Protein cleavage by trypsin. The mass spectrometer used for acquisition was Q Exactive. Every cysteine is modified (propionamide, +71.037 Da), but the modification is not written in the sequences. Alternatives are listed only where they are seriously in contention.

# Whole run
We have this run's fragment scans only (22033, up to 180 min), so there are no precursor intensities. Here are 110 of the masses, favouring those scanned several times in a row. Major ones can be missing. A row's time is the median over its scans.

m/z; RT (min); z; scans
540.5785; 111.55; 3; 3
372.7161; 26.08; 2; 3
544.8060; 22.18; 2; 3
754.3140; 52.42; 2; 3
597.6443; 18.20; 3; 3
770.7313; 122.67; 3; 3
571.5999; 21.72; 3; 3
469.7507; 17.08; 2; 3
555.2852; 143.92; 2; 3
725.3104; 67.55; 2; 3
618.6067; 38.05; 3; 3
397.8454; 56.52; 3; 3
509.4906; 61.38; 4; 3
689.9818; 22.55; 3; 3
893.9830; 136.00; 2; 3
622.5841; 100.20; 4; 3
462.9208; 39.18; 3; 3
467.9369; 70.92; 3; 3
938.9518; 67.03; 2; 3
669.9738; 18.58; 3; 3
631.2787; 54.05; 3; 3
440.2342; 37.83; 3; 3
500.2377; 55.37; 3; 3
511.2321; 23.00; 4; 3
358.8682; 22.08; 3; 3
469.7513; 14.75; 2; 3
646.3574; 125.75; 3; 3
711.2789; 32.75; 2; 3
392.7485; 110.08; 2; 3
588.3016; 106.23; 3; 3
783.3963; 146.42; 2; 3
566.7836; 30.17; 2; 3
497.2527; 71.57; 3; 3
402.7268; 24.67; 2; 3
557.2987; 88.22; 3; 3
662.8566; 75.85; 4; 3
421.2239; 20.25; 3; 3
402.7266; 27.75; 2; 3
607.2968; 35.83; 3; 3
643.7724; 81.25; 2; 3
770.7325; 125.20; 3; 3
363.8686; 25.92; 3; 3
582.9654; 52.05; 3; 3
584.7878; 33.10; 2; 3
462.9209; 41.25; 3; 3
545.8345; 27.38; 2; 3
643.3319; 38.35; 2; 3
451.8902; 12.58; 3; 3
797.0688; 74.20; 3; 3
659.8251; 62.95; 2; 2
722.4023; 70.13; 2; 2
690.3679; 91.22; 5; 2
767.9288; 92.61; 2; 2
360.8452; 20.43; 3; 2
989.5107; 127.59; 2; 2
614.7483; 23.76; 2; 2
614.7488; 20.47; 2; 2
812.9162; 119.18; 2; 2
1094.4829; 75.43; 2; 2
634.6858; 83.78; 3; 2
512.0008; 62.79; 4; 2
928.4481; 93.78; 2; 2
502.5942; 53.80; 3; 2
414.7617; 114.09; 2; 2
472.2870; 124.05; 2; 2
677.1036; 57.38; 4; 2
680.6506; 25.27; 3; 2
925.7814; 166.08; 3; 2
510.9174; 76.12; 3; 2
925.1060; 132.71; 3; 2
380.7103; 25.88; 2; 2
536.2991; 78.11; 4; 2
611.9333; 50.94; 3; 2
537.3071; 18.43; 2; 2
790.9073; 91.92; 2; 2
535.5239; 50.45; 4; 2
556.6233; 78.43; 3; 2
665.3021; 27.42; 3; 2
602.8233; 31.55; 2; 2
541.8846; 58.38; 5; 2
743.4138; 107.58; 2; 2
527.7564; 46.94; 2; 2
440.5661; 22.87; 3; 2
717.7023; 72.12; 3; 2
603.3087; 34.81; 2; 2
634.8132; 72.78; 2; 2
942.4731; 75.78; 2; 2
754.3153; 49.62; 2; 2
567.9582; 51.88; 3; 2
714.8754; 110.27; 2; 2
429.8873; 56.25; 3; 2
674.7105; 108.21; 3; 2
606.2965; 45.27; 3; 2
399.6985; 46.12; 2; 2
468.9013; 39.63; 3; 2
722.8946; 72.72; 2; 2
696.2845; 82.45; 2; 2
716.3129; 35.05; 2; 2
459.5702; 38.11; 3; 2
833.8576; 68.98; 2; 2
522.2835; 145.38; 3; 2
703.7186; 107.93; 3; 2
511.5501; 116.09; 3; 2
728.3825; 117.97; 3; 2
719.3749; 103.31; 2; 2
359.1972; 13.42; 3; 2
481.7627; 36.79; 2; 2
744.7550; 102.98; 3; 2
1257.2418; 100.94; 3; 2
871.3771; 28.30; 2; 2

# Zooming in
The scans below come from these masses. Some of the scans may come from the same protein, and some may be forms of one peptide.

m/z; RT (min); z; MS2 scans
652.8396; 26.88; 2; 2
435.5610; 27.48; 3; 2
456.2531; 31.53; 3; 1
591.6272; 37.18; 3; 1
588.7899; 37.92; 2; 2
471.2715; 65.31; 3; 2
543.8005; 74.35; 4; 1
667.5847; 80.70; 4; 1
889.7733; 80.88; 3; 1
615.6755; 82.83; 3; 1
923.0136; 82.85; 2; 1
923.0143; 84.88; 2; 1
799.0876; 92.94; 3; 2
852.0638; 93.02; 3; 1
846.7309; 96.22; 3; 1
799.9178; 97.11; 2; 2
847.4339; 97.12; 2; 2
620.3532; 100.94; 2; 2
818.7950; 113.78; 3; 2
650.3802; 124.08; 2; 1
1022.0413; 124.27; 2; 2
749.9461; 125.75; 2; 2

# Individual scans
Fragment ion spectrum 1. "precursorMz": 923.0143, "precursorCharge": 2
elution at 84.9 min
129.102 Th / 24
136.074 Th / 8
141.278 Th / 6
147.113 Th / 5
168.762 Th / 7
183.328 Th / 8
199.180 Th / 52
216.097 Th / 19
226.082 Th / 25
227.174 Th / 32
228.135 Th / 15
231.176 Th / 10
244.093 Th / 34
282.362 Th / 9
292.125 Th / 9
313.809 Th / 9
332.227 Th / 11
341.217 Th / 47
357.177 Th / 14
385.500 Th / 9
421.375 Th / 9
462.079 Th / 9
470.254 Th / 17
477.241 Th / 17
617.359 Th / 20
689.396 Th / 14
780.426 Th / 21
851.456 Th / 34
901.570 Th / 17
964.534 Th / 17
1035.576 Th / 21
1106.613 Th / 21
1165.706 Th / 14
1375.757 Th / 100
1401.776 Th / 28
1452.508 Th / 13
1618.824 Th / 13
Marked peaks:
- 129.10: y1-H2O+
- 136.07: Imm-Y
- 147.11: y1+
- 199.18: a2+
- 216.10: internal NE-CO
- 226.08: internal NE-H2O
- 227.17: b2+
- 228.14: internal IN
- 244.09: internal NE
- 292.13: internal AYG
- 332.23: y3+
- 341.22: b3+
- 357.18: internal INE
- 470.25: b4+
- 617.36: y6+
- 780.43: y7+
- 851.46: y8+
- 964.53: y9+
- 1035.58: y10+
- 1106.61: y11+
- 1375.76: y14+
- 1618.82: y16+
Peptide call: IINEPTAAALAYGLDKGK
Assignment confidence: almost certain
Runners-up: none found

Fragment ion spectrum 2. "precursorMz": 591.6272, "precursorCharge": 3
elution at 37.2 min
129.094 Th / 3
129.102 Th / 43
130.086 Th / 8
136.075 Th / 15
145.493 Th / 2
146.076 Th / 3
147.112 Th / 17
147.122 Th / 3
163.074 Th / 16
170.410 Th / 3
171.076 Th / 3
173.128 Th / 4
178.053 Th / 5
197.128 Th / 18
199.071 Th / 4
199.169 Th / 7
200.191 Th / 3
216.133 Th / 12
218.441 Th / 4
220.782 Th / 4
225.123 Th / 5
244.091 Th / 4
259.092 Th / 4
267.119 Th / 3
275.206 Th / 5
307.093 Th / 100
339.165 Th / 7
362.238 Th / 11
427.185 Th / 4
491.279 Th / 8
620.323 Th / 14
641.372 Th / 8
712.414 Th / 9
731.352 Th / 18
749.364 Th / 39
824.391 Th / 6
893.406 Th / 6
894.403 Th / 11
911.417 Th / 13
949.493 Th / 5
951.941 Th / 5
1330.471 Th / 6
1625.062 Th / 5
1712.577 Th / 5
Marked peaks:
- 129.10: y1-H2O+
- 130.09: y1-NH3+
- 147.11: y1+
- 197.13: a2+
- 216.13: internal SK
- 225.12: b2+
- 244.09: internal NE
- 259.09: internal EE
- 275.21: y2+
- 339.17: b3+
- 362.24: y3+
- 491.28: y4+
- 620.32: y5+
- 731.35: y6-H2O+
- 749.36: y6+
- 824.39: b7+
- 893.41: b8-H2O+
- 911.42: b8+
Peptide call: [Gln->pyro-Glu]-QLNENKNSIEEESKK
Assignment confidence: almost certain
Runners-up: none found

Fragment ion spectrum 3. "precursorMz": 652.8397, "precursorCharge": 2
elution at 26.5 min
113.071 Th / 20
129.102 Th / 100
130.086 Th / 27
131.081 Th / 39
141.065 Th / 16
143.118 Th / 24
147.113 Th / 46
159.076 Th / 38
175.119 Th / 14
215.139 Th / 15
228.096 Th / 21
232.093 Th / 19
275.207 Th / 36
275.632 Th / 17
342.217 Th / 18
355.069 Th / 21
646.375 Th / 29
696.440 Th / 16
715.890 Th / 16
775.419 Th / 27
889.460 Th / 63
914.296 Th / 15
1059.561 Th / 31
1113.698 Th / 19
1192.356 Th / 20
Marked peaks:
- 129.10: y1-H2O+
- 130.09: y1-NH3+
- 131.08: a2+
- 141.07: b2-H2O+
- 147.11: y1+
- 159.08: b2+
- 228.10: b3-H2O+
- 232.09: internal SSG
- 275.21: y2+
- 646.38: y5+
- 775.42: y6+
- 889.46: y7+
- 1059.56: y9+
Peptide call: ASSGLNEEEIKK
Assignment confidence: almost certain
Runners-up: none found

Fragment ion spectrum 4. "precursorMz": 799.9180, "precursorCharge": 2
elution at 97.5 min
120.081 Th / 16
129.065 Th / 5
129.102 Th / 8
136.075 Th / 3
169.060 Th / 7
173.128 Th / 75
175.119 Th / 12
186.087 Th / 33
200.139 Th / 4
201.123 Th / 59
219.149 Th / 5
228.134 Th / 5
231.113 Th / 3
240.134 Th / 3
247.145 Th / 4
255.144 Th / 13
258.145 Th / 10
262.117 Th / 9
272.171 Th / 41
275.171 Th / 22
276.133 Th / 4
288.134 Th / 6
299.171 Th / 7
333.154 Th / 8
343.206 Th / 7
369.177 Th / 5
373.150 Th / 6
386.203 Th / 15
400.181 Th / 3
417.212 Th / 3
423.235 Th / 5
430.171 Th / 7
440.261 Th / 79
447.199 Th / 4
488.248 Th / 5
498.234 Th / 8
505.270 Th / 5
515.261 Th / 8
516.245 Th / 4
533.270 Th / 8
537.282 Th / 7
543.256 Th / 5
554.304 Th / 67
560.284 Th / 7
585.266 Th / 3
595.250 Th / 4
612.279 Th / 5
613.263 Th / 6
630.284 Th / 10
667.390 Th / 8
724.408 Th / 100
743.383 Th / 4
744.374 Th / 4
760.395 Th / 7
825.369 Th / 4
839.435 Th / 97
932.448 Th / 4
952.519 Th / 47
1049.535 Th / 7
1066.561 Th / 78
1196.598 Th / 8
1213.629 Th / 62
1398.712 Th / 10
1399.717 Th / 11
Marked peaks:
- 120.08: Imm-F
- 173.13: a2+
- 175.12: y1+
- 186.09: internal GQ
- 200.14: internal NL-CO
- 201.12: b2+
- 228.13: internal NL
- 240.13: b3-H2O+
- 255.14: y2-NH3+
- 258.15: b3+
- 262.12: internal FN
- 272.17: y2+
- 276.13: internal QF
- 299.17: internal LGQ
- 333.15: internal GQF
- 343.21: y3+
- 369.18: b4-NH3+
- 386.20: b4+
- 400.18: internal NLDG
- 423.24: y4-NH3+
- 440.26: y4+
- 447.20: internal GQFN
- 515.26: b5-H2O+
- 516.25: b5-NH3+
- 533.27: b5+
- 537.28: y5-NH3+
- 554.30: y5+
- 630.28: b6-NH3+
- 667.39: y6+
- 724.41: y7+
- 760.40: b7+
- 839.44: y8+
- 932.45: b9+
- 952.52: y9+
- 1049.54: y10-NH3+
- 1066.56: y10+
- 1196.60: y11-NH3+
- 1213.63: y11+
- 1398.71: y13+
- 1399.72: y13+ isotope
Peptide call: SLGQFNLDGINPAPR
Assignment confidence: almost certain
Runners-up: none found

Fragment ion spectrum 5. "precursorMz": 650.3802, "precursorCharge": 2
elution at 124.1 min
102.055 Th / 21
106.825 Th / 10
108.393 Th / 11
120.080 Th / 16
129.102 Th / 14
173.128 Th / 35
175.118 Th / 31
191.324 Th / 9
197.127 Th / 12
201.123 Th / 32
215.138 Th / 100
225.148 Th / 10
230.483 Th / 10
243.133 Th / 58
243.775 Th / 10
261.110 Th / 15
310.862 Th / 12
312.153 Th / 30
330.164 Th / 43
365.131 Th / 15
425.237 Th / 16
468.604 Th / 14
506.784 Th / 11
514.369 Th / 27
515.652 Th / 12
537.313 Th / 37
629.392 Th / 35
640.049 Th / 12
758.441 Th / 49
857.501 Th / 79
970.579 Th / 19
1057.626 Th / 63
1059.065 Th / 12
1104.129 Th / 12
Marked peaks:
- 102.06: Imm-E
- 173.13: internal SL-CO
- 175.12: y1+
- 201.12: internal SL
- 215.14: a2+
- 243.13: b2+
- 312.15: b3-H2O+
- 330.16: b3+
- 425.24: b4-H2O+
- 514.37: y4+
- 629.39: y5+
- 758.44: y6+
- 857.50: y7+
- 970.58: y8+
- 1057.63: y9+
Peptide call: LESLVEDLILR
Assignment confidence: almost certain
Runners-up: none found

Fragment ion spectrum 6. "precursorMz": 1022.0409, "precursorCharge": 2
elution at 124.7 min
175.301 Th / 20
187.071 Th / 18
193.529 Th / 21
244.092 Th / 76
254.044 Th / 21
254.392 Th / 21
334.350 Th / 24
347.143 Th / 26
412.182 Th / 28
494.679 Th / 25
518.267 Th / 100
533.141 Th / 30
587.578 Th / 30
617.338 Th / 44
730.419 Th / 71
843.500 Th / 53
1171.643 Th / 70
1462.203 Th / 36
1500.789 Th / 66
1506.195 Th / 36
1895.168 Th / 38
Marked peaks:
- 187.07: b2+
- 244.09: b3+
- 518.27: y5+
- 617.34: y6+
- 730.42: y7+
- 843.50: y8+
- 1171.64: y11+
- 1500.79: y14+
Peptide call: DAGLSVTDINDVILVGGQTR
Assignment confidence: highly likely
Runners-up: none found

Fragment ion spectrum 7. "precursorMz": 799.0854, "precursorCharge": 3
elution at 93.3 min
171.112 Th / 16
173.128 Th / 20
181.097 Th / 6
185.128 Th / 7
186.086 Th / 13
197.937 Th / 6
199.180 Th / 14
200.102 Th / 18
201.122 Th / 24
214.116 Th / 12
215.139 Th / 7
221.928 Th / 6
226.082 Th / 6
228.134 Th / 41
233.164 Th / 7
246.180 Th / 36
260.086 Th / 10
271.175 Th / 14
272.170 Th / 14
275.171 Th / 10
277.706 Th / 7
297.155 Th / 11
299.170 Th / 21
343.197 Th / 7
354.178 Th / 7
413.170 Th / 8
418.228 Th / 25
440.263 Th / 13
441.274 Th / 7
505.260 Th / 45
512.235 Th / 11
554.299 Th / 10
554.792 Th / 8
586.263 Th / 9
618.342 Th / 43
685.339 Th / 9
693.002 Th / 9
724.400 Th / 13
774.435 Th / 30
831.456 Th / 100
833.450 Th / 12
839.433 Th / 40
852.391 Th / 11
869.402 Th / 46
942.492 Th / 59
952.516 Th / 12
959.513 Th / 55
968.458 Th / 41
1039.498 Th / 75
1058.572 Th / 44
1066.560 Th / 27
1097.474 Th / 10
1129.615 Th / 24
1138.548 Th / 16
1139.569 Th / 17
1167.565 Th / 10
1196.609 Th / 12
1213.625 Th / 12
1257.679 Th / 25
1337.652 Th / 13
Marked peaks:
- 171.11: internal AV
- 173.13: internal LS-CO
- 186.09: internal QG
- 200.10: internal GAA
- 201.12: internal LS
- 214.12: internal VN
- 228.13: internal VQ
- 246.18: y2+
- 260.09: internal SGD
- 299.17: internal AVQ
- 343.20: b3+
- 418.23: y4+
- 505.26: y5+
- 512.24: internal PDEAV
- 554.30: b5+
- 618.34: y6+
- 774.44: y8+
- 831.46: y9+
- 869.40: b8+
- 942.49: y10-NH3+
- 959.51: y10+
- 968.46: b9+
- 1039.50: b10+
- 1058.57: y11+
- 1129.62: y12+
- 1257.68: y14+
- 1337.65: b14+
Peptide call: KDVNPDEAVAVGAAVQGGVLSGDVK
Assignment confidence: almost certain
Runners-up: none found

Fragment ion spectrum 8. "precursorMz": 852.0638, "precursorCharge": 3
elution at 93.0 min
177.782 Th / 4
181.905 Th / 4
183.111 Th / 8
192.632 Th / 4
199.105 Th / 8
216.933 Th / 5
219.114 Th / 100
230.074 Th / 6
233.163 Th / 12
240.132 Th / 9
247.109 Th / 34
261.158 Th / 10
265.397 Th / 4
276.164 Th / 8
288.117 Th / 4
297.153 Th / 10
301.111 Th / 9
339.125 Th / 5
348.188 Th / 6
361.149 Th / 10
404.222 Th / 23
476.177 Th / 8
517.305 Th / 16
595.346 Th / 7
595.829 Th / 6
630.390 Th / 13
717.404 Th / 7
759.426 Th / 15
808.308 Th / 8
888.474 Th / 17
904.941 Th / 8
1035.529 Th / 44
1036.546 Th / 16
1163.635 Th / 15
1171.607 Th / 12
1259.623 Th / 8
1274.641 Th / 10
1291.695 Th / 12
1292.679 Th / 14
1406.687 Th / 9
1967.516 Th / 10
Marked peaks:
- 183.11: b2-CH4SO+
- 219.11: a2+
- 230.07: internal ND
- 247.11: b2+
- 276.16: y2+
- 288.12: internal SEA
- 297.15: b3-CH4SO+
- 301.11: internal NDA
- 361.15: b3+
- 404.22: y3+
- 476.18: b4+
- 517.31: y4+
- 630.39: y5+
- 759.43: y6+
- 888.47: y7+
- 1035.53: y8+
- 1163.64: y9+
- 1291.70: y10+
Peptide call: M[Oxidation]VNDAEANSEADQKFEELIQTR
Assignment confidence: almost certain
Runners-up: none found

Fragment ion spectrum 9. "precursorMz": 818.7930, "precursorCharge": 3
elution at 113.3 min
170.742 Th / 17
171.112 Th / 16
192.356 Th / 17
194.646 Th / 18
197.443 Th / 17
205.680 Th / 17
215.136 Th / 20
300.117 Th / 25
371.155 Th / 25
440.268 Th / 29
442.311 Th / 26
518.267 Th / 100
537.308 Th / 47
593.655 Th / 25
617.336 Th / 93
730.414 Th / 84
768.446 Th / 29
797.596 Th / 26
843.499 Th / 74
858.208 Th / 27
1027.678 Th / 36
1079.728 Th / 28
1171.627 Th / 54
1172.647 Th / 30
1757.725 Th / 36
Compared with scan 6, this peptide measures about 411.29 Da heavier. The peaks in common include scan 6's y5+, y6+, y7+, y8+ and y11+.
Marked peaks:
- 171.11: b2+
- 518.27: y5+
- 617.34: y6+
- 730.41: y7+
- 768.45: b8+
- 843.50: y8+
- 1171.63: y11+
Peptide call: VALKDAGLSVTDINDVILVGGQTR
Assignment confidence: highly likely
Runners-up: none found

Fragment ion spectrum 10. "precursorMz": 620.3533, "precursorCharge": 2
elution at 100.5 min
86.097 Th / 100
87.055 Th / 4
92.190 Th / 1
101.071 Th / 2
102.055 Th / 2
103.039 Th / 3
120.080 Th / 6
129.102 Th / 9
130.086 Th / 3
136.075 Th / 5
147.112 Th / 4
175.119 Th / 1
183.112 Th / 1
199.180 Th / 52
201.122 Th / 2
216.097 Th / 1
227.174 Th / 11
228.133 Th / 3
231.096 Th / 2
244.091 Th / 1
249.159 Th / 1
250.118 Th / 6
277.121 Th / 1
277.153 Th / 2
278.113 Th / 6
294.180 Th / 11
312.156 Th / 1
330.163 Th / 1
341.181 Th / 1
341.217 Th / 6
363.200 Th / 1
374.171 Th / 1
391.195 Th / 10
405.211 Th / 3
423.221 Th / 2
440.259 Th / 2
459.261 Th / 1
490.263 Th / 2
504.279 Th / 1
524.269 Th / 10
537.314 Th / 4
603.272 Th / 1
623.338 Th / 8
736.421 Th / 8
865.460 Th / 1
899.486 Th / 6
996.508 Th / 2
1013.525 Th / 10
Marked peaks:
- 86.10: Imm-L/I
- 87.06: Imm-N
- 102.06: Imm-E
- 120.08: Imm-F
- 129.10: y1-H2O+
- 130.09: y1-NH3+
- 136.08: Imm-Y
- 147.11: y1+
- 183.11: internal VT-H2O
- 199.18: a2+
- 201.12: internal VT
- 227.17: b2+
- 228.13: internal IN
- 231.10: internal TE
- 250.12: internal NY-CO
- 277.15: y2-NH3+
- 278.11: internal NY
- 294.18: y2+
- 312.16: internal VTE-H2O
- 330.16: internal VTE
- 341.22: b3+
- 391.20: internal INY
- 405.21: y3-H2O+
- 423.22: y3+
- 490.26: internal NYLV
- 504.28: b4+
- 524.27: y4+
- 623.34: y5+
- 736.42: y6+
- 899.49: y7+
- 996.51: y8-NH3+
- 1013.53: y8+
Peptide call: LINYLVTEFK
Assignment confidence: almost certain
Runners-up: none found

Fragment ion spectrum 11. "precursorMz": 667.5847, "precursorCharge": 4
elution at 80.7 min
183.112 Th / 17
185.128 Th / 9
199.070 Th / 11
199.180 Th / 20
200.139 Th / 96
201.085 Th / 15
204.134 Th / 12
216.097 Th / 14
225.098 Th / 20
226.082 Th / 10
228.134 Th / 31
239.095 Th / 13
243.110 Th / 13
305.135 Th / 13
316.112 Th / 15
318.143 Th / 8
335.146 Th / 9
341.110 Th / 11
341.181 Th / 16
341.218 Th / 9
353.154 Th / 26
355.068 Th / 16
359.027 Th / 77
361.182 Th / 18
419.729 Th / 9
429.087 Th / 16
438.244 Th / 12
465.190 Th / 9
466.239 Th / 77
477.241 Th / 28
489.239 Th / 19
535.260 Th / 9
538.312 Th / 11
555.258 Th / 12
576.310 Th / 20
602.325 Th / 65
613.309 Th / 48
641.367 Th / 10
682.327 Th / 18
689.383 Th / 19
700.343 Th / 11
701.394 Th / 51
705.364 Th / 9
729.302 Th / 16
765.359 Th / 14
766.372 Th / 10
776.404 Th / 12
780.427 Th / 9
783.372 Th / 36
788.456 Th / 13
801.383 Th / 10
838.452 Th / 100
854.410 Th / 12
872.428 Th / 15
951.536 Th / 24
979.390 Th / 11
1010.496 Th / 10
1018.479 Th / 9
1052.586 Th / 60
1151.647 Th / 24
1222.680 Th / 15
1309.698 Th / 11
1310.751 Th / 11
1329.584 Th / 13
Marked peaks:
- 201.09: internal AE
- 216.10: internal SQ
- 225.10: b2+
- 243.11: internal NQ
- 316.11: internal AED
- 335.15: b3-H2O+
- 341.22: internal VLQ
- 353.15: b3+
- 361.18: y3+
- 419.73: y7++
- 438.24: a4+
- 466.24: b4+
- 489.24: y4+
- 602.33: y5+
- 613.31: b5+
- 682.33: b6-H2O+
- 700.34: b6+
- 701.39: y6+
- 776.40: y14++
- 783.37: b7-H2O+
- 801.38: b7+
- 838.45: y7+
- 854.41: b8-H2O+
- 872.43: b8+
- 951.54: y8+
- 1052.59: y9+
- 1151.65: y10+
- 1222.68: y11+
- 1309.70: y12+
Peptide call: HSQIFSTAEDNQSAVTIHVLQGER
Assignment confidence: almost certain
Runners-up: none found

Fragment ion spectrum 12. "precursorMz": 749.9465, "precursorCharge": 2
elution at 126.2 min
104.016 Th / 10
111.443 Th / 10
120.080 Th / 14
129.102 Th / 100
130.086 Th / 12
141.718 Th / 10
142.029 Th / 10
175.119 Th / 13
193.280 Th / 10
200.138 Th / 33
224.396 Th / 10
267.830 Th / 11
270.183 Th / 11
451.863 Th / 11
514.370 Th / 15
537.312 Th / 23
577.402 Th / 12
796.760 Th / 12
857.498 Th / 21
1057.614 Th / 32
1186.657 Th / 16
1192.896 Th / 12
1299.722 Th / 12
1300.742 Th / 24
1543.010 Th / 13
Compared with scan 5, this peptide measures about 199.13 Da heavier. Shared peaks include that scan's y1+, y4+, y7+ and y9+.
Marked peaks:
- 175.12: y1+
- 200.14: b2+
- 514.37: y4+
- 857.50: y7+
- 1057.61: y9+
- 1186.66: y10+
- 1299.72: y11+
Peptide call: AKLESLVEDLILR
Assignment confidence: almost certain
Runners-up: none found

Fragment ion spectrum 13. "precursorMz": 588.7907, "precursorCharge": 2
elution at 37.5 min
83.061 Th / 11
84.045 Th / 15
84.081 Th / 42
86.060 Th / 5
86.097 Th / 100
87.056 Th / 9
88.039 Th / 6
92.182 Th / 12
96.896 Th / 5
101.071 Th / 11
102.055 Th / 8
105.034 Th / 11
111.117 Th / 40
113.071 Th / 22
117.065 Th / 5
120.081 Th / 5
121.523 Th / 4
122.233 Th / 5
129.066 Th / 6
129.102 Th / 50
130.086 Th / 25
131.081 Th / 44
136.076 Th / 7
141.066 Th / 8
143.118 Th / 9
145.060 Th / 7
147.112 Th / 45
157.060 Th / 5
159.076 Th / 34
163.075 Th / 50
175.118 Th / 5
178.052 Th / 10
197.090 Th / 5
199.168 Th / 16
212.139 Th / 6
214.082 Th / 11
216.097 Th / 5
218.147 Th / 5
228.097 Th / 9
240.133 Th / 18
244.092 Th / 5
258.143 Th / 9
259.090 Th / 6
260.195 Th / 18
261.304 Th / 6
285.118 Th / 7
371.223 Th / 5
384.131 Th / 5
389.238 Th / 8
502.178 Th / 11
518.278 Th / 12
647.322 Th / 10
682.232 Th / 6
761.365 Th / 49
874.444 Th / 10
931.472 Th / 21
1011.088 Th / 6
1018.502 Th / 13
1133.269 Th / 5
Against scan 3, this peptide measures about 128.10 Da lighter. Shared peaks include that scan's b2+ and y1+. Moved by the same mass: scan 3's y5+ to 518.28 (y4+ here), y6+ to 647.32 (y5+ here), y7+ to 761.37 (y6+ here), y9+ to 931.47 (y8+ here).
Marked peaks:
- 84.05: Imm-E-H2O
- 84.08: Imm-K-NH3
- 86.10: Imm-L/I
- 87.06: Imm-N
- 102.06: Imm-E
- 117.07: internal SG-CO
- 129.10: y1-H2O+
- 130.09: y1-NH3+
- 131.08: a2+
- 141.07: b2-H2O+
- 145.06: internal SG
- 147.11: y1+
- 159.08: b2+
- 216.10: internal NE-CO
- 228.10: b3-H2O+
- 240.13: internal SGL-H2O
- 244.09: internal NE
- 258.14: internal SGL
- 259.09: internal EE
- 260.20: y2+
- 285.12: b4-H2O+
- 389.24: y3+
- 502.18: internal NEEE
- 518.28: y4+
- 647.32: y5+
- 761.37: y6+
- 874.44: y7+
- 931.47: y8+
- 1018.50: y9+
Peptide call: ASSGLNEEEIK
Assignment confidence: almost certain
Runners-up: none found

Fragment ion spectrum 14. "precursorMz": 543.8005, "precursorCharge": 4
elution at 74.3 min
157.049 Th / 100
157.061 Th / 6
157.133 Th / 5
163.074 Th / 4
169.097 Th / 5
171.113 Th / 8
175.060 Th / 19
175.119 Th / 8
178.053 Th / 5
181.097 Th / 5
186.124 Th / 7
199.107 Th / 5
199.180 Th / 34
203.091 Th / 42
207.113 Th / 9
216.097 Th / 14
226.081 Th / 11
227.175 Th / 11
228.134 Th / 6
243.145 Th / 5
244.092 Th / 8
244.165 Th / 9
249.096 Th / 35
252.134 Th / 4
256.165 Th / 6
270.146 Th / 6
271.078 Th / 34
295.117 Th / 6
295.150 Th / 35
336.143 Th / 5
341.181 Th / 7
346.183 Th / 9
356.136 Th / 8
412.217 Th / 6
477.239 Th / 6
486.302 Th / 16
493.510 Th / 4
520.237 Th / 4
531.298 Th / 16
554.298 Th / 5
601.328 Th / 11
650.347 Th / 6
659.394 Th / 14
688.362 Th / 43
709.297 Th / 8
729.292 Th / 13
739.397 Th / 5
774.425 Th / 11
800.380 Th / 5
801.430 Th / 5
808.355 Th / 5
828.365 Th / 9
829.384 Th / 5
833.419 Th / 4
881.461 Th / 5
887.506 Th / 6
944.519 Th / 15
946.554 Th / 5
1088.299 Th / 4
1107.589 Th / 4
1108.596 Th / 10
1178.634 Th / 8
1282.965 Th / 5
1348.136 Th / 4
Relative to scan 1, this peptide measures about 327.16 Da heavier. Recurring here: that scan's b2+. Moved by the same mass: that scan's y3+ to 659.39 (y6+ here), y6+ to 944.52 (y9+ here), y7+ to 1107.59 (y10+ here), y8+ to 1178.63 (y11+ here).
Marked peaks:
- 175.12: y1+
- 199.18: a2+
- 227.18: b2+
- 243.15: internal GKG
- 252.13: internal PTA-H2O
- 256.17: internal AAL
- 270.15: internal PTA
- 341.18: internal PTAA
- 346.18: y3+
- 412.22: internal PTAAA
- 531.30: y5+
- 554.30: y10++
- 650.35: b6-H2O+
- 659.39: y6+
- 739.40: b7+
- 774.43: y7+
- 887.51: y8+
- 944.52: y9+
- 1107.59: y10+
- 1178.63: y11+
Peptide call: IINEPTAAALAYGLDKGKGNR
Assignment confidence: almost certain
Runners-up: none found

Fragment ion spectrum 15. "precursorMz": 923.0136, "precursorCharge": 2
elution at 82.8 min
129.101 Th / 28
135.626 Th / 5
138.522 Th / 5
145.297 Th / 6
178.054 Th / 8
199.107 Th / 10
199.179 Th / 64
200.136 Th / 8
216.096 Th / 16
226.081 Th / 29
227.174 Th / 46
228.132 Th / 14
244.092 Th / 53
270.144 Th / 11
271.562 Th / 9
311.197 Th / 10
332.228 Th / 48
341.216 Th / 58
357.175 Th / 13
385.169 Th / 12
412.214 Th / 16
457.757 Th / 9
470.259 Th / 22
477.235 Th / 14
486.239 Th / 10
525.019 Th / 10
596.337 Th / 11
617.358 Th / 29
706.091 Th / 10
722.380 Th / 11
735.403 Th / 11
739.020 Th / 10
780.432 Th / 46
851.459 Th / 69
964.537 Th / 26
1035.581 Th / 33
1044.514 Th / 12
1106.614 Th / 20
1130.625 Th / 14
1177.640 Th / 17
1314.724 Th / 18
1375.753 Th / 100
Same precursor as scan 1, but 2 min earlier. Recurring here: that scan's b4+, y3+, y6+, y8+, y9+, y10+, y11+ and y14+.
Marked peaks:
- 129.10: y1-H2O+
- 199.11: internal PT
- 199.18: a2+
- 200.14: internal IN-CO
- 216.10: internal NE-CO
- 226.08: internal NE-H2O
- 227.17: b2+
- 228.13: internal IN
- 244.09: internal NE
- 270.14: internal PTA
- 332.23: y3+
- 341.22: b3+
- 357.18: internal INE
- 412.21: internal PTAAA
- 470.26: b4+
- 617.36: y6+
- 851.46: y8+
- 964.54: y9+
- 1035.58: y10+
- 1106.61: y11+
- 1177.64: y12+
- 1375.75: y14+
Peptide call: IINEPTAAALAYGLDKGK
Assignment confidence: almost certain
Runners-up: none found

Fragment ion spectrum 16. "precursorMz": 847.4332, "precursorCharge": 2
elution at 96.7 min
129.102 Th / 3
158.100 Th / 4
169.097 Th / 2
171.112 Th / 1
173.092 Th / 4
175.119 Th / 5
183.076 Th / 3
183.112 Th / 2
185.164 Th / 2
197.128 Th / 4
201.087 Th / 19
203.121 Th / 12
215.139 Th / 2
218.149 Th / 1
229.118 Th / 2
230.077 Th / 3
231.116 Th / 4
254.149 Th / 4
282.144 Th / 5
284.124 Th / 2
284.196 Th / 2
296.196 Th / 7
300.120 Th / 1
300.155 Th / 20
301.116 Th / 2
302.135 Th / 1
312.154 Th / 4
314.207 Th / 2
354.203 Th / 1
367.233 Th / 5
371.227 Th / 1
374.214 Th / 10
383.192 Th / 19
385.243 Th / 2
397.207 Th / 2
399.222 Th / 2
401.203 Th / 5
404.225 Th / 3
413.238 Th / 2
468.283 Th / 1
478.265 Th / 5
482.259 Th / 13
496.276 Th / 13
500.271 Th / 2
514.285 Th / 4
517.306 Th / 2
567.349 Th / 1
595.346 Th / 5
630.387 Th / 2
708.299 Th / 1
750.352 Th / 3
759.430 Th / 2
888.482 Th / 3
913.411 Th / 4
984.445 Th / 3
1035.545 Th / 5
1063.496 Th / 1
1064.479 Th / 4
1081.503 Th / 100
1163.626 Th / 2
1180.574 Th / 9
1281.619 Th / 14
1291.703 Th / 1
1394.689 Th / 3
Marked peaks:
- 169.10: internal PA
- 171.11: internal AV
- 173.09: a2+
- 175.12: y1+
- 183.08: b2-H2O+
- 197.13: internal VP
- 201.09: b2+
- 215.14: internal IT
- 230.08: internal ND
- 282.14: b3-H2O+
- 284.20: internal AVI
- 296.20: internal VIT-H2O
- 300.16: b3+
- 301.12: internal NDA
- 314.21: internal VIT
- 374.21: y3+
- 385.24: a4+
- 413.24: b4+
- 496.28: b5-H2O+
- 514.29: b5+
- 595.35: b6-H2O+
- 708.30: internal PAYFND
- 750.35: y6+
- 913.41: y7+
- 984.45: y8+
- 1063.50: y9-H2O+
- 1064.48: y9-NH3+
- 1081.50: y9+
- 1180.57: y10+
- 1281.62: y11+
Peptide call: EAVITVPAYFNDAQR
Assignment confidence: almost certain
Runners-up: none found
Another precursor seems to contribute: MVNDAEANSEADQKFEELIQTR (3+), giving b2+ 231.12, y3+ 404.23, y4+ 517.31, y5+ 630.39, y6+ 759.43, y7+ 888.48, y8+ 1035.55, y10+ 1291.70

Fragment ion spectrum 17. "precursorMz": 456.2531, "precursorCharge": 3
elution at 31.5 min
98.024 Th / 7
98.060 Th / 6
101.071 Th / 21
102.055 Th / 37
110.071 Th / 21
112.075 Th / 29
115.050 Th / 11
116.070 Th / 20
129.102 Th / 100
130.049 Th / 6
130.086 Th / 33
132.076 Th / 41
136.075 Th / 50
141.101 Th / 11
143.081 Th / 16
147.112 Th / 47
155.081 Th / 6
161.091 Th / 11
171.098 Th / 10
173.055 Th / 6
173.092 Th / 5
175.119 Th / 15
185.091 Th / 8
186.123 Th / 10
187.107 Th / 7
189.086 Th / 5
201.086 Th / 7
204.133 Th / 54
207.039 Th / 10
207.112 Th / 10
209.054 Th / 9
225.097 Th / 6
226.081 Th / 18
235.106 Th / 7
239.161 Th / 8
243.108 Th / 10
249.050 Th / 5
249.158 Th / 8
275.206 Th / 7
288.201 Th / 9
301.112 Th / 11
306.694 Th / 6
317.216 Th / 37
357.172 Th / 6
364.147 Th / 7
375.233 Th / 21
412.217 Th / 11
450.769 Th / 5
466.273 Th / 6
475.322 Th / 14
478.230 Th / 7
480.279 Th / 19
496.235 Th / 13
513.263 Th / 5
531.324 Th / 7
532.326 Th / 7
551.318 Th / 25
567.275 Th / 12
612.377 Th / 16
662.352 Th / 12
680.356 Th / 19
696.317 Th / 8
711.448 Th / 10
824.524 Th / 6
Marked peaks:
- 101.07: Imm-Q
- 110.07: Imm-H
- 129.10: y1-H2O+
- 130.09: y1-NH3+
- 147.11: y1+
- 225.10: b2-H2O+
- 226.08: b2-NH3+
- 243.11: b2+
- 275.21: y2+
- 306.69: y5++
- 475.32: y4+
- 612.38: y5+
- 711.45: y6+
- 824.52: y7+
Peptide call: NQGDQLVHSIKK
Assignment confidence: almost certain
Runners-up: none found

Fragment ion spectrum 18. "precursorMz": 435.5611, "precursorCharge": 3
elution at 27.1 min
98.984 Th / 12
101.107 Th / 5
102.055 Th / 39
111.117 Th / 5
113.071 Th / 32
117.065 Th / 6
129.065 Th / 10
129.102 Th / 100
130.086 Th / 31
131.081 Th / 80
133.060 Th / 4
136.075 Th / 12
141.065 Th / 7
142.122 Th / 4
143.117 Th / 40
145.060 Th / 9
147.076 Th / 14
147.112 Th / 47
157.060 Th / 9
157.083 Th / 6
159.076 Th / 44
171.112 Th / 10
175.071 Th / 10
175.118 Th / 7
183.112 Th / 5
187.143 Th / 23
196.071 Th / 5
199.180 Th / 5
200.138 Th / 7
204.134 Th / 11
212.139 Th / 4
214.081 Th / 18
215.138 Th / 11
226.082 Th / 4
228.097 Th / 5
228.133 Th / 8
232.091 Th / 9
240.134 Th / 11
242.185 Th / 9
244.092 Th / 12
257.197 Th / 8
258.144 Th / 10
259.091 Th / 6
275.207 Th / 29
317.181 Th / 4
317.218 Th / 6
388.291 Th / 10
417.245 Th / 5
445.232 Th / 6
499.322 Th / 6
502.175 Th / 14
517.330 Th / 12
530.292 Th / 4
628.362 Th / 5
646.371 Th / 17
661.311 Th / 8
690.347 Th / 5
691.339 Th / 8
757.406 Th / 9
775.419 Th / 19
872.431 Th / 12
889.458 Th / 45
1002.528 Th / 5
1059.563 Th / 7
Same neutral mass as scan 3, in a different charge state. Shared peaks include scan 3's b2+, y1+, y2+, y5+, y6+, y7+ and y9+.
Marked peaks:
- 101.11: Imm-K
- 102.06: Imm-E
- 117.07: internal SG-CO
- 129.10: y1-H2O+
- 130.09: y1-NH3+
- 131.08: a2+
- 141.07: b2-H2O+
- 143.12: internal GL-CO
- 145.06: internal SG
- 147.08: internal SS-CO
- 147.11: y1+
- 157.06: internal SS-H2O
- 159.08: b2+
- 171.11: internal GL
- 175.07: internal SS
- 200.14: internal LN-CO
- 214.08: internal SSG-H2O
- 226.08: internal NE-H2O
- 228.10: b3-H2O+
- 228.13: internal LN
- 232.09: internal SSG
- 240.13: internal SGL-H2O
- 242.19: internal IK
- 244.09: internal NE
- 257.20: y2-H2O+
- 258.14: internal SGL
- 259.09: internal EE
- 275.21: y2+
- 388.29: y3+
- 445.23: y7++
- 499.32: y4-H2O+
- 502.18: internal NEEE
- 517.33: y4+
- 530.29: y9++
- 628.36: y5-H2O+
- 646.37: y5+
- 757.41: y6-H2O+
- 775.42: y6+
- 872.43: y7-NH3+
- 889.46: y7+
- 1002.53: y8+
- 1059.56: y9+
Peptide call: ASSGLNEEEIKK
Assignment confidence: almost certain
Runners-up: none found

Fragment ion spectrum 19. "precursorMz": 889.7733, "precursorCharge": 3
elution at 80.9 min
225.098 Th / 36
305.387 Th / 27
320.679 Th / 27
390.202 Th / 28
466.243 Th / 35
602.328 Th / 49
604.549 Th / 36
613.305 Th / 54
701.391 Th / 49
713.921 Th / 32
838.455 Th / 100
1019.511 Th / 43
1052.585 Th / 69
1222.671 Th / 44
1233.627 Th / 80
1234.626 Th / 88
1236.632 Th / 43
Same neutral mass as scan 11, in a different charge state and at about the same time. Shared peaks include scan 11's b2+, b4+, b5+, y5+, y6+, y7+, y9+ and y11+.
Marked peaks:
- 225.10: b2+
- 466.24: b4+
- 602.33: y5+
- 613.31: b5+
- 701.39: y6+
- 838.46: y7+
- 1019.51: y19-NH3++
- 1052.59: y9+
- 1222.67: y11+
Peptide call: HSQIFSTAEDNQSAVTIHVLQGER
Assignment confidence: highly likely
Runners-up: none found

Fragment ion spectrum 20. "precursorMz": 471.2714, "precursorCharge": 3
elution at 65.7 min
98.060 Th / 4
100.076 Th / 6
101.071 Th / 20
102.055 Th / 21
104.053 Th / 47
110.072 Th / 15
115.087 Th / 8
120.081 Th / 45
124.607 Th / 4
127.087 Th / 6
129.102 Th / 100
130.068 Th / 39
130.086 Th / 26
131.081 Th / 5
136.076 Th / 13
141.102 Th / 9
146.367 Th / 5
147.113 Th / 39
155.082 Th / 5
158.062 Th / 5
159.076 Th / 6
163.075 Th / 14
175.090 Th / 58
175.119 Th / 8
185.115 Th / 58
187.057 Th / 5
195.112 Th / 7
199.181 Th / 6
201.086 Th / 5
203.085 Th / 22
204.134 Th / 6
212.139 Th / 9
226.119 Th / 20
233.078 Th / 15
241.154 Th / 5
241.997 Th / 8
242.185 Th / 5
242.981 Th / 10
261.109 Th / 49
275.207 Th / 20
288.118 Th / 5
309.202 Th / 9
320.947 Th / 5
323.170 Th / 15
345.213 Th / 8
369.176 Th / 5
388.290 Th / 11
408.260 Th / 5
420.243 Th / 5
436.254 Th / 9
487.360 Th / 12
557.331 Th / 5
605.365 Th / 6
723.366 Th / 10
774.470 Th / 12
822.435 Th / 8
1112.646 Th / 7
Marked peaks:
- 101.07: Imm-Q
- 102.06: Imm-E
- 104.05: Imm-M
- 129.10: y1-H2O+
- 130.09: y1-NH3+
- 147.11: y1+
- 175.09: a2+
- 203.09: b2+
- 275.21: y2+
- 288.12: internal SAE
- 323.17: internal PPQ
- 388.29: y3+
- 436.25: internal PPQI
- 487.36: y4+
- 605.37: y11++
- 774.47: y7+
Peptide call: MAPPQISAEVLKK
Assignment confidence: highly likely
Runners-up: none found

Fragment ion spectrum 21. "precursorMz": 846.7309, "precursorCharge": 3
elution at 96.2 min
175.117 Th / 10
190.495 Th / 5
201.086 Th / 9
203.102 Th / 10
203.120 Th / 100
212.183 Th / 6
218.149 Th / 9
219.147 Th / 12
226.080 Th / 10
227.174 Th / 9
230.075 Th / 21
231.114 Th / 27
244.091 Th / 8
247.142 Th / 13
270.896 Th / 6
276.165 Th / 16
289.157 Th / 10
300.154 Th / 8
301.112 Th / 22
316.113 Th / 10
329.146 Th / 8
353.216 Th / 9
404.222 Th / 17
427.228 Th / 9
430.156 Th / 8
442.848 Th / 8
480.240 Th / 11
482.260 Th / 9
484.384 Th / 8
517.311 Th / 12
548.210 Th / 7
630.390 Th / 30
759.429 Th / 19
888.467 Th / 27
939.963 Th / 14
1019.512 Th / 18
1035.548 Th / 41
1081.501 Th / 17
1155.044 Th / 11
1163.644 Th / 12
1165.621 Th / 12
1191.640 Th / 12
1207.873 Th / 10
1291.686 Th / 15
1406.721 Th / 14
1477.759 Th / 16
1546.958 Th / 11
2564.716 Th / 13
Compared with scan 8, the neutral mass is about 16.00 Da lighter. Recurring here: scan 8's y3+, y4+, y5+, y6+, y7+, y8+, y9+ and y10+. Shifted by that mass: that scan's b2+ to 231.11.
Marked peaks:
- 175.12: y1+
- 201.09: internal AE
- 203.12: a2+
- 227.17: internal LI
- 230.08: internal ND
- 231.11: b2+
- 244.09: internal DQ
- 276.17: y2+
- 301.11: internal NDA
- 316.11: internal DAE
- 329.15: internal VND
- 404.22: y3+
- 430.16: internal NDAE
- 517.31: y4+
- 630.39: y5+
- 759.43: y6+
- 888.47: y7+
- 939.96: y16++
- 1035.55: y8+
- 1163.64: y9+
- 1291.69: y10+
- 1406.72: y11+
- 1477.76: y12+
Peptide call: MVNDAEANSEADQKFEELIQTR
Assignment confidence: almost certain
Runners-up: none found

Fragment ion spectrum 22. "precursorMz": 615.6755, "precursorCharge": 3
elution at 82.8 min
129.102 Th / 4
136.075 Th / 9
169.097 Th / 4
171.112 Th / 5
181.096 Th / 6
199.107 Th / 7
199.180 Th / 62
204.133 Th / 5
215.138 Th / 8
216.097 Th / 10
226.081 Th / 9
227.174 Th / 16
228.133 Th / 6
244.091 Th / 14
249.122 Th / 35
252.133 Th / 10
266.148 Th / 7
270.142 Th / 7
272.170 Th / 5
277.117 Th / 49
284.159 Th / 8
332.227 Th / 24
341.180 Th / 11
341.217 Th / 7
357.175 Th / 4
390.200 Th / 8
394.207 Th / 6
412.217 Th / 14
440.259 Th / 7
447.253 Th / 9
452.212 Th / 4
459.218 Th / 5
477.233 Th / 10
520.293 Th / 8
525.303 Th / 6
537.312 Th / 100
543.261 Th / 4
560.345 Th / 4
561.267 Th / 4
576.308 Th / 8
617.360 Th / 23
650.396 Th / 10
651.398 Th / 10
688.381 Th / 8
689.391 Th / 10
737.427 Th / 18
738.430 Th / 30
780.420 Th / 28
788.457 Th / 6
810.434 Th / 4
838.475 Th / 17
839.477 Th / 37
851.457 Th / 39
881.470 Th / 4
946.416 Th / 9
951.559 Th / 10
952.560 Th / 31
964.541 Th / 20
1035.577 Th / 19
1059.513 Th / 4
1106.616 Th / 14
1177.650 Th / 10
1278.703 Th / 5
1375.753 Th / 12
Same neutral mass as scan 15, at another charge and at about the same time. The peaks in common include scan 15's y3+, y6+, y8+, y9+, y10+, y11+, y12+ and y14+.
Marked peaks:
- 129.10: y1-H2O+
- 136.08: Imm-Y
- 199.18: a2+
- 204.13: y2+
- 227.17: b2+
- 252.13: internal PTA-H2O
- 270.14: internal PTA
- 332.23: y3+
- 341.18: internal PTAA
- 341.22: b3+
- 357.18: internal INE
- 412.22: internal PTAAA
- 447.25: y4+
- 525.30: internal PTAAAL
- 617.36: y6+
- 688.38: y14++
- 780.42: y7+
- 810.43: b8+
- 851.46: y8+
- 881.47: b9+
- 964.54: y9+
- 1035.58: y10+
- 1106.62: y11+
- 1177.65: y12+
- 1278.70: y13+
- 1375.75: y14+
Peptide call: IINEPTAAALAYGLDKGK
Assignment confidence: almost certain
Runners-up: none found
Another precursor seems to contribute: FELTSIPPAPR (2+), giving y2+ 272.17, b2+ 277.12, b3+ 390.20, y4+ 440.26, y5+ 537.31, y6+ 650.40, y7+ 737.43, y8+ 838.48, y9+ 951.56

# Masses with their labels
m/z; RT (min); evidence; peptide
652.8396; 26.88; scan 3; ASSGLNEEEIKK
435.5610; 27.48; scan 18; ASSGLNEEEIKK
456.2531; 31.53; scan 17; NQGDQLVHSIKK
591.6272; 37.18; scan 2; [Gln->pyro-Glu]-QLNENKNSIEEESKK
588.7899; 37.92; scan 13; ASSGLNEEEIK
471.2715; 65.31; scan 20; MAPPQISAEVLKK
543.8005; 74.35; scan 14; IINEPTAAALAYGLDKGKGNR
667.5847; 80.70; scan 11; HSQIFSTAEDNQSAVTIHVLQGER
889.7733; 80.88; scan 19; HSQIFSTAEDNQSAVTIHVLQGER
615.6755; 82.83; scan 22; IINEPTAAALAYGLDKGK
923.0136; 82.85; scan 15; IINEPTAAALAYGLDKGK
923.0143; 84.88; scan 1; IINEPTAAALAYGLDKGK
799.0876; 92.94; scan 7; KDVNPDEAVAVGAAVQGGVLSGDVK
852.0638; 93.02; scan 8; M[Oxidation]VNDAEANSEADQKFEELIQTR
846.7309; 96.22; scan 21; MVNDAEANSEADQKFEELIQTR
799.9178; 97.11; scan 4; SLGQFNLDGINPAPR
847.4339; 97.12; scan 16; EAVITVPAYFNDAQR
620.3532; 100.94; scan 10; LINYLVTEFK
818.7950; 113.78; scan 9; VALKDAGLSVTDINDVILVGGQTR
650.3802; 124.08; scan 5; LESLVEDLILR
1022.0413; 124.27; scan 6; DAGLSVTDINDVILVGGQTR
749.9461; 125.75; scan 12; AKLESLVEDLILR